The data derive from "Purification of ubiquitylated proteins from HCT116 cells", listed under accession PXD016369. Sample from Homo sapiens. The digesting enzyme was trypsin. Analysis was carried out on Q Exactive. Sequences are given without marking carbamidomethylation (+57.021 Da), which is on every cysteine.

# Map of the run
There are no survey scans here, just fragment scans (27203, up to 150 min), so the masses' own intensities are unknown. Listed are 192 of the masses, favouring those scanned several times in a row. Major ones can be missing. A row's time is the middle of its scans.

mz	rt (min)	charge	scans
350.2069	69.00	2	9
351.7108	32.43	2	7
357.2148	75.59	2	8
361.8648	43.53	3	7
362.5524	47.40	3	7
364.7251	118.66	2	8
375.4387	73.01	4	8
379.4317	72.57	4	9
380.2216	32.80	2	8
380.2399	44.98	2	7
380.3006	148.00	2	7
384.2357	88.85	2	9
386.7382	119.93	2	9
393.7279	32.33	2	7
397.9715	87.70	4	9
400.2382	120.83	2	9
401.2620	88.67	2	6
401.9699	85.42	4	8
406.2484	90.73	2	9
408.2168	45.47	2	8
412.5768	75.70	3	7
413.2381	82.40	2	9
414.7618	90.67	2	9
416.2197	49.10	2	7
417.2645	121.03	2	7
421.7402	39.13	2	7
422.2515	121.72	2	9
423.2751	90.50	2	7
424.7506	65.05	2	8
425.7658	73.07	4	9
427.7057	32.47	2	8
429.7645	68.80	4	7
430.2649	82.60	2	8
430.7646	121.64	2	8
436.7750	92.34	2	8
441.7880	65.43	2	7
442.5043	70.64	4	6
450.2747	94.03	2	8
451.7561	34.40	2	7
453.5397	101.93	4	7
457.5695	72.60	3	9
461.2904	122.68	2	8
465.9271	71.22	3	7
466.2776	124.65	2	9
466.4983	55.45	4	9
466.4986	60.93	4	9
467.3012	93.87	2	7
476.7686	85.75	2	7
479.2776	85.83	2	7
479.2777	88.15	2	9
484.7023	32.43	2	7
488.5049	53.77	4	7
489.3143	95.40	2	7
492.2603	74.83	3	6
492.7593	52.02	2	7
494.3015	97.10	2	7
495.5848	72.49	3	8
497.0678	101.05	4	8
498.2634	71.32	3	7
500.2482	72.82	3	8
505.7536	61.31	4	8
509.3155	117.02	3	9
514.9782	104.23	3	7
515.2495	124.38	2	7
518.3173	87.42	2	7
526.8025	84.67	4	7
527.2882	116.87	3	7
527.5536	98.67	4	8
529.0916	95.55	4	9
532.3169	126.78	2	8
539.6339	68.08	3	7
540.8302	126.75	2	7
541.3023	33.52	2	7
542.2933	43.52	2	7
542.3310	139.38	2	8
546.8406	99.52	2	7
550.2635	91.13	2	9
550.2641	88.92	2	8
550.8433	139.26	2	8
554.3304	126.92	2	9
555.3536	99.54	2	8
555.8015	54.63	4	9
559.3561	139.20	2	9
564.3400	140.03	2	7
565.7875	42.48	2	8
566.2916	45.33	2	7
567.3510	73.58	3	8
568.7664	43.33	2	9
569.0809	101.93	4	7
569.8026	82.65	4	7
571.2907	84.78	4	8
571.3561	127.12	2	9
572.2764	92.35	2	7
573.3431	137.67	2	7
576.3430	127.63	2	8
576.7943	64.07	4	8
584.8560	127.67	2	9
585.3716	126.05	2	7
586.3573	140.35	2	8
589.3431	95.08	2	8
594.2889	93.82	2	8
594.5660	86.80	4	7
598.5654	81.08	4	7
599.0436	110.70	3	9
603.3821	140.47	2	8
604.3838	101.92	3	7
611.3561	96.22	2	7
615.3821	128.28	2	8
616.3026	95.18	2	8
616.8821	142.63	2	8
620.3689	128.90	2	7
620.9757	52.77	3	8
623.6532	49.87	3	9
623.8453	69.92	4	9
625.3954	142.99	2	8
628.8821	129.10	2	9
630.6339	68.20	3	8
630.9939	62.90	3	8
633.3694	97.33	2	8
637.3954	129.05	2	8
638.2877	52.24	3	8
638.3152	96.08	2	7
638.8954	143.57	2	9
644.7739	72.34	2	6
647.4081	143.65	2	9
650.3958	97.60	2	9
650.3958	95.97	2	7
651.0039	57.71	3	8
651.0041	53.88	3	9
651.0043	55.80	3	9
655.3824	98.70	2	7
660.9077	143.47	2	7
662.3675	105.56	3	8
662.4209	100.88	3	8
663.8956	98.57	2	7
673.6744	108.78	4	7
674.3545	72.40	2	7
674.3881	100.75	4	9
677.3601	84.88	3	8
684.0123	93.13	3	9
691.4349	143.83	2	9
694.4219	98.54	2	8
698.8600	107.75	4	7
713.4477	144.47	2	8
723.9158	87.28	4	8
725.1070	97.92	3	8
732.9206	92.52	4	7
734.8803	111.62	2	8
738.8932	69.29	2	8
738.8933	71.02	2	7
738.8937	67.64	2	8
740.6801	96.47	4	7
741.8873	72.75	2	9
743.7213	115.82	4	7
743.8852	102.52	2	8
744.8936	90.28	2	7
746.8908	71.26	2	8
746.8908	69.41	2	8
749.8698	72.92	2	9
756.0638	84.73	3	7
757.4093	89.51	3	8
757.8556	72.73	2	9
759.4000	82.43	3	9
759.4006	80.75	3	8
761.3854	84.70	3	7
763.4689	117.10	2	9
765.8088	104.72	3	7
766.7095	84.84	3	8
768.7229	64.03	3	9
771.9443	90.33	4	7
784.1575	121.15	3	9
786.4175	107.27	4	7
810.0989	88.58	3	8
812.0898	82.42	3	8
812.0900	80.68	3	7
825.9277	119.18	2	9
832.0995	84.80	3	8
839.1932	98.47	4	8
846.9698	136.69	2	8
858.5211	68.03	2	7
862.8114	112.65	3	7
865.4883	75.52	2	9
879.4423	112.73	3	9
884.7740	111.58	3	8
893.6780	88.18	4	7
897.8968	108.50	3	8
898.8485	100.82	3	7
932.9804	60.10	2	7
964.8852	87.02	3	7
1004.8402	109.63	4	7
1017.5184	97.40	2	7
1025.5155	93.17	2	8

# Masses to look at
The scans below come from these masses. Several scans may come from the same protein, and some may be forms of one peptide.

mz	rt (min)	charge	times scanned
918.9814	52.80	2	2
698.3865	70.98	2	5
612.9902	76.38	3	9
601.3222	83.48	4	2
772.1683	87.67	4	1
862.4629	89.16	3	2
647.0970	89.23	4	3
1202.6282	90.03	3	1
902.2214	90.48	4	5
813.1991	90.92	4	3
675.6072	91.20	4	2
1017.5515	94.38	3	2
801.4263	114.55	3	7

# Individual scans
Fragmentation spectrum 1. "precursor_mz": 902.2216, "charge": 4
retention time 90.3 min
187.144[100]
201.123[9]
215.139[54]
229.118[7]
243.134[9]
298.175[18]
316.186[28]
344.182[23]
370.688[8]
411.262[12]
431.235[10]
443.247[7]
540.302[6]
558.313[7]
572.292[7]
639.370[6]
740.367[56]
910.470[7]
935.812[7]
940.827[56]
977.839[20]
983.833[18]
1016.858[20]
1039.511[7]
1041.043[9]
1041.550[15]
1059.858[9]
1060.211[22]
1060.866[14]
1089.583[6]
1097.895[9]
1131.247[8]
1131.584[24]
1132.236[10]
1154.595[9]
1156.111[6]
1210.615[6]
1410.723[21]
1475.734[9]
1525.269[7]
Putative peptide: TITLEVEPSDTIENVKAKIQDK[GG]EGIPPDQQR (0.45); TITLEVEPSDTIENVKAK[GG]IQDKEGIPPDQQR (0.25); TITLEVEPSDTIENVK[GG]AKIQDKEGIPPDQQR (0.20)
Localization is not certain.
Protein: Ubiquitin-ribosomal protein eS31 fusion protein (RPS27A, P62979) (or a close relative)
Assigned peaks (top candidate): 187.144 (a2), 201.123 (int(EV-CO)), 215.139 (b2), 229.118 (int(EV)), 243.134 (int(LE)), 298.175 (b3-H2O), 316.186 (b3), 344.182 (int(TLE)), 370.688 (y6^2), 411.262 (b4-H2O), 431.235 (y3), 443.247 (int(TLEV)), 540.302 (b5-H2O), 558.313 (b5), 639.370 (b6-H2O), 740.367 (y6), 910.470 (y8), 940.827 (y24^3), 983.833 (y25^3), 1016.858 (y26^3), 1039.511 (y9), 1089.583 (y18^2), 1131.247 (y29^3), 1131.584 (y29^3 iso1), 1154.595 (b21-NH3^2), 1410.723 (y24^2)

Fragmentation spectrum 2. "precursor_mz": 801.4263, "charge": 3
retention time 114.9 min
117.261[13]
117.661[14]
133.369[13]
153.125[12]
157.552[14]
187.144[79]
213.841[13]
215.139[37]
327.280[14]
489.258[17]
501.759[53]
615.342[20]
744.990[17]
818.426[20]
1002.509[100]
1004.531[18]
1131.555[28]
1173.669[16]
Putative peptide: TLTGK[GG]TITLEVEPSDTIENVK (0.90)
Protein: Ubiquitin-ribosomal protein eS31 fusion protein (RPS27A, P62979) (or a close relative)
Assigned peaks: 187.144 (a2), 215.139 (b2), 489.258 (y4), 501.759 (y9^2), 615.342 (b5), 818.426 (y7), 1002.509 (y9), 1131.555 (y10)

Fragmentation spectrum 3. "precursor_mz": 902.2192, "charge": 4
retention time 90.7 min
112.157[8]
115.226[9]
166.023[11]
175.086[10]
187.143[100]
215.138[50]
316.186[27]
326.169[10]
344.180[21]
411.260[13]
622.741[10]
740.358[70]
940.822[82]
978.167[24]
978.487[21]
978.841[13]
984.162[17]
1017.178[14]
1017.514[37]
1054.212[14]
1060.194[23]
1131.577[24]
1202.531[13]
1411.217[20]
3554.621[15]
Putative peptide: TITLEVEPSDTIENVKAK[GG]IQDKEGIPPDQQR (0.25); TITLEVEPSDTIENVK[GG]AKIQDKEGIPPDQQR (0.20); TITLEVEPSDTIENVKAKIQDK[GG]EGIPPDQQR (0.15); anything else (0.40)
Localization is not certain.
Protein: Ubiquitin-ribosomal protein eS31 fusion protein (RPS27A, P62979) (or a close relative), if the peptide is right
Assigned peaks (top candidate): 187.143 (a2), 215.138 (b2), 316.186 (b3), 326.169 (int(VEP)), 344.180 (int(TLE)), 411.260 (b4-H2O), 740.358 (y6), 940.822 (y24^3)

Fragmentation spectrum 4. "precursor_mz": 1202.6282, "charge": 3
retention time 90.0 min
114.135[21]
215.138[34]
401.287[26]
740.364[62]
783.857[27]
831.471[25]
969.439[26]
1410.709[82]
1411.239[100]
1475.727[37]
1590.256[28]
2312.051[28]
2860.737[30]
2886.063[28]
Putative peptide: TITLEVEPSDTIENVKAKIQDK[GG]EGIPPDQQR (0.30); TITLEVEPSDTIENVKAK[GG]IQDKEGIPPDQQR (0.20); TITLEVEPSDTIENVK[GG]AKIQDKEGIPPDQQR (0.10); anything else (0.40)
Localization is not certain.
Protein: Ubiquitin-ribosomal protein eS31 fusion protein (RPS27A, P62979) (or a close relative), if the peptide is right
Assigned peaks (top candidate): 215.138 (b2), 740.364 (y6), 1410.709 (y24^2)

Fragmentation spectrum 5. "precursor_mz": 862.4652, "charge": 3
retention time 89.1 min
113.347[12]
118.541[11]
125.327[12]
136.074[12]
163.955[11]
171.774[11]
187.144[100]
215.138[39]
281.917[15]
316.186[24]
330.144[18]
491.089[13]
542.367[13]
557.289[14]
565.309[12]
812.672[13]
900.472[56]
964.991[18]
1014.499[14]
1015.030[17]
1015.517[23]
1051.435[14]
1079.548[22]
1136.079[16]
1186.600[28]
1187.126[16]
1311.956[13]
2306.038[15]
Putative peptide: TITLEVEPSDTIENVK[GG]AKIQDK (0.25); TITLEVEPSDTIENVKAK[GG]IQDK (0.20); TITLEVEPSDTIENVKAKIQDK[GG] (0.15); anything else (0.40)
Localization is not certain.
Protein: Ubiquitin-ribosomal protein eS31 fusion protein (RPS27A, P62979) (or a close relative), if the peptide is right
Assigned peaks (top candidate): 187.144 (a2), 215.138 (b2), 316.186 (b3), 900.472 (y15^2), 964.991 (y16^2)

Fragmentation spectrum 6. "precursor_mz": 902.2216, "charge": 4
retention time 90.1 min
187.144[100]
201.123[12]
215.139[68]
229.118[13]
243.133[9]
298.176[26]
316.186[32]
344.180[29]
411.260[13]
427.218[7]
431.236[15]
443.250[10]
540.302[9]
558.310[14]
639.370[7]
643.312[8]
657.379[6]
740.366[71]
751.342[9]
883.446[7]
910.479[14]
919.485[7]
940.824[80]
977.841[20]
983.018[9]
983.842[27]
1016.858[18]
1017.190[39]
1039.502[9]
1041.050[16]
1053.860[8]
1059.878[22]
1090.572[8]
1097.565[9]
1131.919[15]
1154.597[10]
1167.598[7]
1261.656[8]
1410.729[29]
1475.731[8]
Putative peptide: TITLEVEPSDTIENVKAK[GG]IQDKEGIPPDQQR (0.50); TITLEVEPSDTIENVK[GG]AKIQDKEGIPPDQQR (0.30); TITLEVEPSDTIENVKAKIQDK[GG]EGIPPDQQR (0.10)
Localization is not certain.
Protein: Ubiquitin-ribosomal protein eS31 fusion protein (RPS27A, P62979) (or a close relative)
Assigned peaks (top candidate): 187.144 (a2), 201.123 (int(EV-CO)), 215.139 (b2), 229.118 (int(EV)), 243.133 (int(LE)), 298.176 (b3-H2O), 316.186 (b3), 344.180 (int(TLE)), 411.260 (b4-H2O), 431.236 (y3), 443.250 (int(TLEV)), 540.302 (b5-H2O), 558.310 (b5), 639.370 (b6-H2O), 643.312 (y5), 657.379 (b6), 740.366 (y6), 883.446 (y14^2), 910.479 (y8), 940.824 (y24^3), 983.018 (y16^2), 983.842 (y25^3), 1016.858 (y26^3), 1017.190 (y26^3 iso1), 1039.502 (y9), 1059.878 (y27^3), 1097.565 (y28^3), 1167.598 (y10), 1410.729 (y24^2)

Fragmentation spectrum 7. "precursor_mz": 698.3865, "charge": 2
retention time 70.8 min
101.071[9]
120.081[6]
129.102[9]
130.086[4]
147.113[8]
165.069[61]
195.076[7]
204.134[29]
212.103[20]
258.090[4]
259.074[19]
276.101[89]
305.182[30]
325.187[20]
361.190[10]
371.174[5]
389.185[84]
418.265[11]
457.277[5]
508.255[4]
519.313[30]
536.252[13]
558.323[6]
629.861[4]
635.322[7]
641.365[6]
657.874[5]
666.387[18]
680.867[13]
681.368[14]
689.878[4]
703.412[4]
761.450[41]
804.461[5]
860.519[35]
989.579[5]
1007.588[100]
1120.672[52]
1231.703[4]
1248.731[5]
Putative peptide: M[Oxidation]QIFVK[GG]TLTGK (0.99)
Protein: Ubiquitin-ribosomal protein eS31 fusion protein (RPS27A, P62979) (or a close relative)
Assigned peaks: 101.071 (imm. Q), 120.081 (imm. F), 129.102 (y1-H2O), 130.086 (y1-NH3), 147.113 (y1), 204.134 (y2), 212.103 (b2-CH4SO), 258.090 (b2-H2O), 259.074 (b2-NH3), 276.101 (b2), 305.182 (y3), 325.187 (b3-CH4SO), 361.190 (a3), 371.174 (b3-H2O), 389.185 (b3), 418.265 (y4), 457.277 (int(K[GG]TL)), 508.255 (a4), 519.313 (y5), 536.252 (b4), 558.323 (int(K[GG]TLT)), 635.322 (b5), 666.387 (parent-CH4SO^2), 689.878 (parent-NH3^2), 761.450 (y6), 860.519 (y7), 989.579 (y8-H2O), 1007.588 (y8), 1120.672 (y9), 1231.703 (y10-NH3), 1248.731 (y10)

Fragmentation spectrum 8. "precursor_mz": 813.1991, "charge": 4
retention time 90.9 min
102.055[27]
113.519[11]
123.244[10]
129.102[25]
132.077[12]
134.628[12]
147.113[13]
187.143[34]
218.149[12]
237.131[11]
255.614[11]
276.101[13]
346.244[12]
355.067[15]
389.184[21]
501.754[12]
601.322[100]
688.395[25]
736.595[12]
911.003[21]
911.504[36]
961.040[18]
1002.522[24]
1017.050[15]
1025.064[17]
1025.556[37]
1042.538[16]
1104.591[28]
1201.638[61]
Compared with scan 7, the neutral mass is about 1854.01 Da heavier. Recurring here: that scan's b2, b3 and y1.
Putative peptide: M[Oxidation]QIFVKTLTGKTITLEVEPSDTIENVKAK (0.90)
Protein: Ubiquitin-ribosomal protein eS31 fusion protein (RPS27A, P62979) (or a close relative)
Assigned peaks: 102.055 (imm. E), 129.102 (y1-H2O), 147.113 (y1), 218.149 (y2), 276.101 (b2), 346.244 (y3), 389.184 (b3), 601.322 (y11^2), 688.395 (y6), 911.003 (b16^2), 911.504 (b16^2 iso1), 1025.064 (b18^2), 1104.591 (y10), 1201.638 (y11)

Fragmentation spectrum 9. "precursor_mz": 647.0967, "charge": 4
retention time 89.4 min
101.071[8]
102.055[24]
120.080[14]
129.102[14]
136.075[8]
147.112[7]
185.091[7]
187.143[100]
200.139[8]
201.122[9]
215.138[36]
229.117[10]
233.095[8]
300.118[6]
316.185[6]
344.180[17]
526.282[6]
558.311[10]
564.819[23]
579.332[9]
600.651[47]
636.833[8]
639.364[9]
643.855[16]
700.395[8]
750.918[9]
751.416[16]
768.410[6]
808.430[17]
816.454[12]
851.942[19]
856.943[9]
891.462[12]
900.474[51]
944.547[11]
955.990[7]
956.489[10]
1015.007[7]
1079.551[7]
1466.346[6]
Putative peptide: TITLEVEPSDTIENVKAK[GG]IQDK (0.95)
Protein: Ubiquitin-ribosomal protein eS31 fusion protein (RPS27A, P62979) (or a close relative)
Assigned peaks: 101.071 (imm. Q), 102.055 (imm. E), 129.102 (y1-H2O), 147.112 (y1), 185.091 (int(PS)), 187.143 (a2), 200.139 (int(KA)), 201.122 (int(EV-CO)), 215.138 (b2), 229.117 (int(EV)), 300.118 (int(PSD)), 316.185 (b3), 344.180 (int(TLE)), 558.311 (b5), 579.332 (y9^2), 600.651 (y15^3), 639.364 (b6-H2O), 643.855 (y10^2), 700.395 (y11^2), 750.918 (y12^2), 751.416 (y12^2 iso1), 768.410 (b7-H2O), 808.430 (y13^2), 816.454 (y6), 851.942 (y14^2), 891.462 (y15-H2O^2), 900.474 (y15^2), 944.547 (y7), 955.990 (y16-H2O^2), 956.489 (y16-NH3^2)

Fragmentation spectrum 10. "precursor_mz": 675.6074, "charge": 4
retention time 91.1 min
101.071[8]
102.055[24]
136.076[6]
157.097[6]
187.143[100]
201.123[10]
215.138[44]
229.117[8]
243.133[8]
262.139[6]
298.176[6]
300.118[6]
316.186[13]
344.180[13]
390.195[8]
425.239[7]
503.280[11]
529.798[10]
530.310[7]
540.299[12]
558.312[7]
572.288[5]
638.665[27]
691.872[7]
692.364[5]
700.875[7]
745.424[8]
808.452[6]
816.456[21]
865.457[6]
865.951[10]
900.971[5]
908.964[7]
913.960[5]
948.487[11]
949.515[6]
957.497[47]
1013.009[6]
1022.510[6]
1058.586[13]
Against scan 9, the neutral mass is about 114.04 Da heavier. Shared peaks include scan 9's b2, b3, b5 and y6. Moved by the same mass, divided by the ion's charge: that scan's y7 to 1058.586, y10^2 to 700.875, y13^2 to 865.457, y14^2 to 908.964, y15^2 to 957.497.
Putative peptide: TITLEVEPSDTIENVK[GG]AK[GG]IQDK (0.90)
Protein: Ubiquitin-ribosomal protein eS31 fusion protein (RPS27A, P62979) (or a close relative)
Assigned peaks: 101.071 (imm. Q), 102.055 (imm. E), 187.143 (a2), 201.123 (int(EV-CO)), 215.138 (b2), 229.117 (int(EV)), 243.133 (int(LE)), 262.139 (y2), 298.176 (b3-H2O), 300.118 (int(PSD)), 316.186 (b3), 344.180 (int(TLE)), 390.195 (y3), 503.280 (y4), 529.798 (y7^2), 540.299 (b5-H2O), 558.312 (b5), 638.665 (y15^3), 691.872 (y10-H2O^2), 692.364 (y10-NH3^2), 700.875 (y10^2), 745.424 (y5), 816.456 (y6), 865.457 (y13^2), 865.951 (y13^2 iso1), 908.964 (y14^2), 948.487 (y15-H2O^2), 957.497 (y15^2), 1013.009 (y16-H2O^2), 1058.586 (y7)

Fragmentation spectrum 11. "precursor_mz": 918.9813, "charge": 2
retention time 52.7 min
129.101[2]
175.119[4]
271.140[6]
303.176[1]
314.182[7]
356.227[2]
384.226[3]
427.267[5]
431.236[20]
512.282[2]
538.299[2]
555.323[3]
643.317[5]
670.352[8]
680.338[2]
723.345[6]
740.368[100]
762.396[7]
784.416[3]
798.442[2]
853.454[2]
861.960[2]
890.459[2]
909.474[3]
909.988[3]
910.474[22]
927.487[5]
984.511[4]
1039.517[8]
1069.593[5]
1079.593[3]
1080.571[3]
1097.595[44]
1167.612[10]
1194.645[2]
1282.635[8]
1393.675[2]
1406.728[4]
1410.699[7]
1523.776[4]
Putative peptide: AK[GG]IQDKEGIPPDQQR (0.99)
Protein: Ubiquitin-ribosomal protein eS31 fusion protein (RPS27A, P62979) (or a close relative)
Assigned peaks: 175.119 (y1), 303.176 (y2), 314.182 (b2), 356.227 (int(K[GG]I)), 427.267 (b3), 431.236 (y3), 538.299 (b4-NH3), 555.323 (b4), 643.317 (y5), 670.352 (b5), 723.345 (y6-NH3), 740.368 (y6), 762.396 (y13^2), 798.442 (b6), 853.454 (y7), 909.474 (b7-H2O), 910.474 (y8), 927.487 (b7), 984.511 (b8), 1039.517 (y9), 1069.593 (a9), 1079.593 (b9-H2O), 1080.571 (b9-NH3), 1097.595 (b9), 1167.612 (y10), 1194.645 (b10), 1282.635 (y11), 1393.675 (y12-NH3), 1406.728 (b12), 1410.699 (y12), 1523.776 (y13)

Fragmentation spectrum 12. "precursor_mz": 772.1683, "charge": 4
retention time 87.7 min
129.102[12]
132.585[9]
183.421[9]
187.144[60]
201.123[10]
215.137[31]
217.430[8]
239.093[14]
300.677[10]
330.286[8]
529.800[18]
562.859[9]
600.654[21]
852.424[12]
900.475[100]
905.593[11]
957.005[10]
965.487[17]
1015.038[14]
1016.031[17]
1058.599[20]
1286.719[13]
Putative peptide: TLTGKTITLEVEPSDTIENVK[GG]AKIQDK (0.30); TLTGKTITLEVEPSDTIENVKAK[GG]IQDK (0.30); anything else (0.40)
Localization is not certain.
Protein: Ubiquitin-ribosomal protein eS31 fusion protein (RPS27A, P62979) (or a close relative), if the peptide is right
Assigned peaks (top candidate): 129.102 (y1-H2O), 187.144 (a2), 215.137 (b2), 529.800 (b10^2), 600.654 (y15^3), 900.475 (b17^2), 1058.599 (b10), 1286.719 (b12)

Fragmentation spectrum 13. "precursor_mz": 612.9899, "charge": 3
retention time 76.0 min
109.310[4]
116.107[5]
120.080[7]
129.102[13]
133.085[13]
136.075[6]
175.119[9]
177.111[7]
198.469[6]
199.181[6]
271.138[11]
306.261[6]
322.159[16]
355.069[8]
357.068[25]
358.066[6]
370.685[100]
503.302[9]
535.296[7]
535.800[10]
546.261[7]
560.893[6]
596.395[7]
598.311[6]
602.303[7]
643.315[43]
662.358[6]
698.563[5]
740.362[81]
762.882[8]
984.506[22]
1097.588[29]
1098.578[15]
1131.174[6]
The same neutral mass as scan 11, at another charge, but 23 min later. A modification may sit on another residue here, which would move the fragments between the two sites. The peaks in common include scan 11's b8, b9, y1, y5 and y6.
Putative peptide: AKIQDK[GG]EGIPPDQQR (0.65); AK[GG]IQDKEGIPPDQQR (0.25)
Localization is not certain.
Protein: Ubiquitin-ribosomal protein eS31 fusion protein (RPS27A, P62979) (or a close relative)
Assigned peaks (top candidate): 175.119 (y1), 322.159 (y5^2), 370.685 (y6^2), 546.261 (y4), 643.315 (y5), 740.362 (y6), 762.882 (y12^2), 984.506 (b8), 1097.588 (b9)

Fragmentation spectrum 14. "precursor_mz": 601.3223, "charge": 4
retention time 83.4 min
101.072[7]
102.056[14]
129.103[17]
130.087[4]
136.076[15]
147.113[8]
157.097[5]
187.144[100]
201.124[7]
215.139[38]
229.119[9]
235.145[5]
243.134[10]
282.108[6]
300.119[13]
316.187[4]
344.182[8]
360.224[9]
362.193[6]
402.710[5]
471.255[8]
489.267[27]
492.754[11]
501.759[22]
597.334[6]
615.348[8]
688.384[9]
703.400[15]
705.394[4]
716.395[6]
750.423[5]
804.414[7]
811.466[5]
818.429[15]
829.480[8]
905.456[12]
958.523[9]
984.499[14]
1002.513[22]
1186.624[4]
The same neutral mass as scan 2, at another charge, but 32 min earlier. The peaks in common include that scan's b2, b5, y4, y7, y9 and y9^2.
Putative peptide: TLTGK[GG]TITLEVEPSDTIENVK (0.99)
Protein: Ubiquitin-ribosomal protein eS31 fusion protein (RPS27A, P62979) (or a close relative)
Assigned peaks: 102.056 (imm. E), 129.103 (y1-H2O), 130.087 (y1-NH3), 147.113 (y1), 187.144 (a2), 201.124 (int(EV-CO)), 215.139 (b2), 229.119 (int(EV)), 243.134 (int(LE)), 282.108 (int(PSD-H2O)), 300.119 (int(PSD)), 316.187 (b3), 344.182 (int(TLE)), 360.224 (y3), 471.255 (y4-H2O), 489.267 (y4), 492.754 (y9-H2O^2), 501.759 (y9^2), 597.334 (b5-H2O), 615.348 (b5), 703.400 (y6), 716.395 (b6), 811.466 (b7-H2O), 818.429 (y7), 829.480 (b7), 905.456 (y8), 984.499 (y9-H2O), 1002.513 (y9)

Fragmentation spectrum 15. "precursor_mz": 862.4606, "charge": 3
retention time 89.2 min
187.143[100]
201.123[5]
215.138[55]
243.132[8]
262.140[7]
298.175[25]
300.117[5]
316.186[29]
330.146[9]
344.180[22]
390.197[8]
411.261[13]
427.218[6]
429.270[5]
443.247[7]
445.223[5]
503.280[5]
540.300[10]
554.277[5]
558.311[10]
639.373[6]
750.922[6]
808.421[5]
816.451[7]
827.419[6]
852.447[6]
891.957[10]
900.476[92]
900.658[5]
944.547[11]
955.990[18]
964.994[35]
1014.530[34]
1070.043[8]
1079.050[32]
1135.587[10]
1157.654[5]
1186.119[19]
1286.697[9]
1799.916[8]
Same neutral mass as scan 9, in a different charge state and at about the same time. The peaks in common include scan 9's b2, b3, b5, y6, y7, y12^2, y13^2 and y15^2.
Putative peptide: TITLEVEPSDTIENVKAK[GG]IQDK (0.95)
Protein: Ubiquitin-ribosomal protein eS31 fusion protein (RPS27A, P62979) (or a close relative)
Assigned peaks: 187.143 (a2), 215.138 (b2), 243.132 (int(LE)), 262.140 (y2), 298.175 (b3-H2O), 300.117 (int(PSD)), 316.186 (b3), 344.180 (int(TLE)), 390.197 (y3), 411.261 (b4-H2O), 429.270 (b4), 443.247 (int(TLEV)), 503.280 (y4), 540.300 (b5-H2O), 558.311 (b5), 639.373 (b6-H2O), 750.922 (y12^2), 808.421 (y13^2), 816.451 (y6), 891.957 (y15-NH3^2), 900.476 (y15^2), 944.547 (y7), 955.990 (y16-H2O^2), 964.994 (y16^2), 1014.530 (y17^2), 1070.043 (y18-H2O^2), 1079.050 (y18^2), 1135.587 (y19^2), 1157.654 (y9), 1186.119 (y20^2), 1286.697 (y10), 1799.916 (y15)

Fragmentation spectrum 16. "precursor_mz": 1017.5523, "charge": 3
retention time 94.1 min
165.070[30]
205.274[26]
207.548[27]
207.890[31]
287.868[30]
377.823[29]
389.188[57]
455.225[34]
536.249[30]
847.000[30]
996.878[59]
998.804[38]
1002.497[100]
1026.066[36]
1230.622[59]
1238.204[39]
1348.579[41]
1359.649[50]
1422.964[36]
Putative peptide: M[Oxidation]QIFVKTLTGKTITLEVEPSDTIENVK (0.60); anything else (0.40)
Protein: Ubiquitin-ribosomal protein eS31 fusion protein (RPS27A, P62979) (or a close relative), if the peptide is right
Assigned peaks: 389.188 (b3), 536.249 (b4), 1002.497 (y9), 1230.622 (y11), 1359.649 (y12)

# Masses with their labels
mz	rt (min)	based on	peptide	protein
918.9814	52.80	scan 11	AK[GG]IQDKEGIPPDQQR	RPS27A (or a close relative)
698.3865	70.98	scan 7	M[Oxidation]QIFVK[GG]TLTGK	RPS27A (or a close relative)
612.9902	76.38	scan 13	AKIQDK[GG]EGIPPDQQR (site uncertain)	RPS27A (or a close relative)
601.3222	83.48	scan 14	TLTGK[GG]TITLEVEPSDTIENVK	RPS27A (or a close relative)
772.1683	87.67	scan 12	TLTGKTITLEVEPSDTIENVK[GG]AKIQDK (only a guess)	RPS27A (or a close relative), if the peptide is right
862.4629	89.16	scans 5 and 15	TITLEVEPSDTIENVKAK[GG]IQDK	RPS27A (or a close relative)
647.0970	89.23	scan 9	TITLEVEPSDTIENVKAK[GG]IQDK	RPS27A (or a close relative)
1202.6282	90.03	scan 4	TITLEVEPSDTIENVKAKIQDK[GG]EGIPPDQQR (only a guess)	RPS27A (or a close relative), if the peptide is right
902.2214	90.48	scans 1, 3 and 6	TITLEVEPSDTIENVKAK[GG]IQDKEGIPPDQQR (site uncertain)	RPS27A (or a close relative)
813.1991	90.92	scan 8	M[Oxidation]QIFVKTLTGKTITLEVEPSDTIENVKAK	RPS27A (or a close relative)
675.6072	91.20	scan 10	TITLEVEPSDTIENVK[GG]AK[GG]IQDK	RPS27A (or a close relative)
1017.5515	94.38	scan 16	M[Oxidation]QIFVKTLTGKTITLEVEPSDTIENVK (uncertain)	RPS27A (or a close relative), if the peptide is right
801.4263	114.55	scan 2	TLTGK[GG]TITLEVEPSDTIENVK	RPS27A (or a close relative)

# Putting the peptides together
- Scans 1, 2, 6, 7, 8, 9, 10, 11, 13, 14 and 15: 6 peptides of Ubiquitin-ribosomal protein eS31 fusion protein (RPS27A, P62979). These scans cover residues 1-42 of its 156 residues. Each could also come from a close relative. Scans 3, 4, 5, 12 and 16 may belong here too.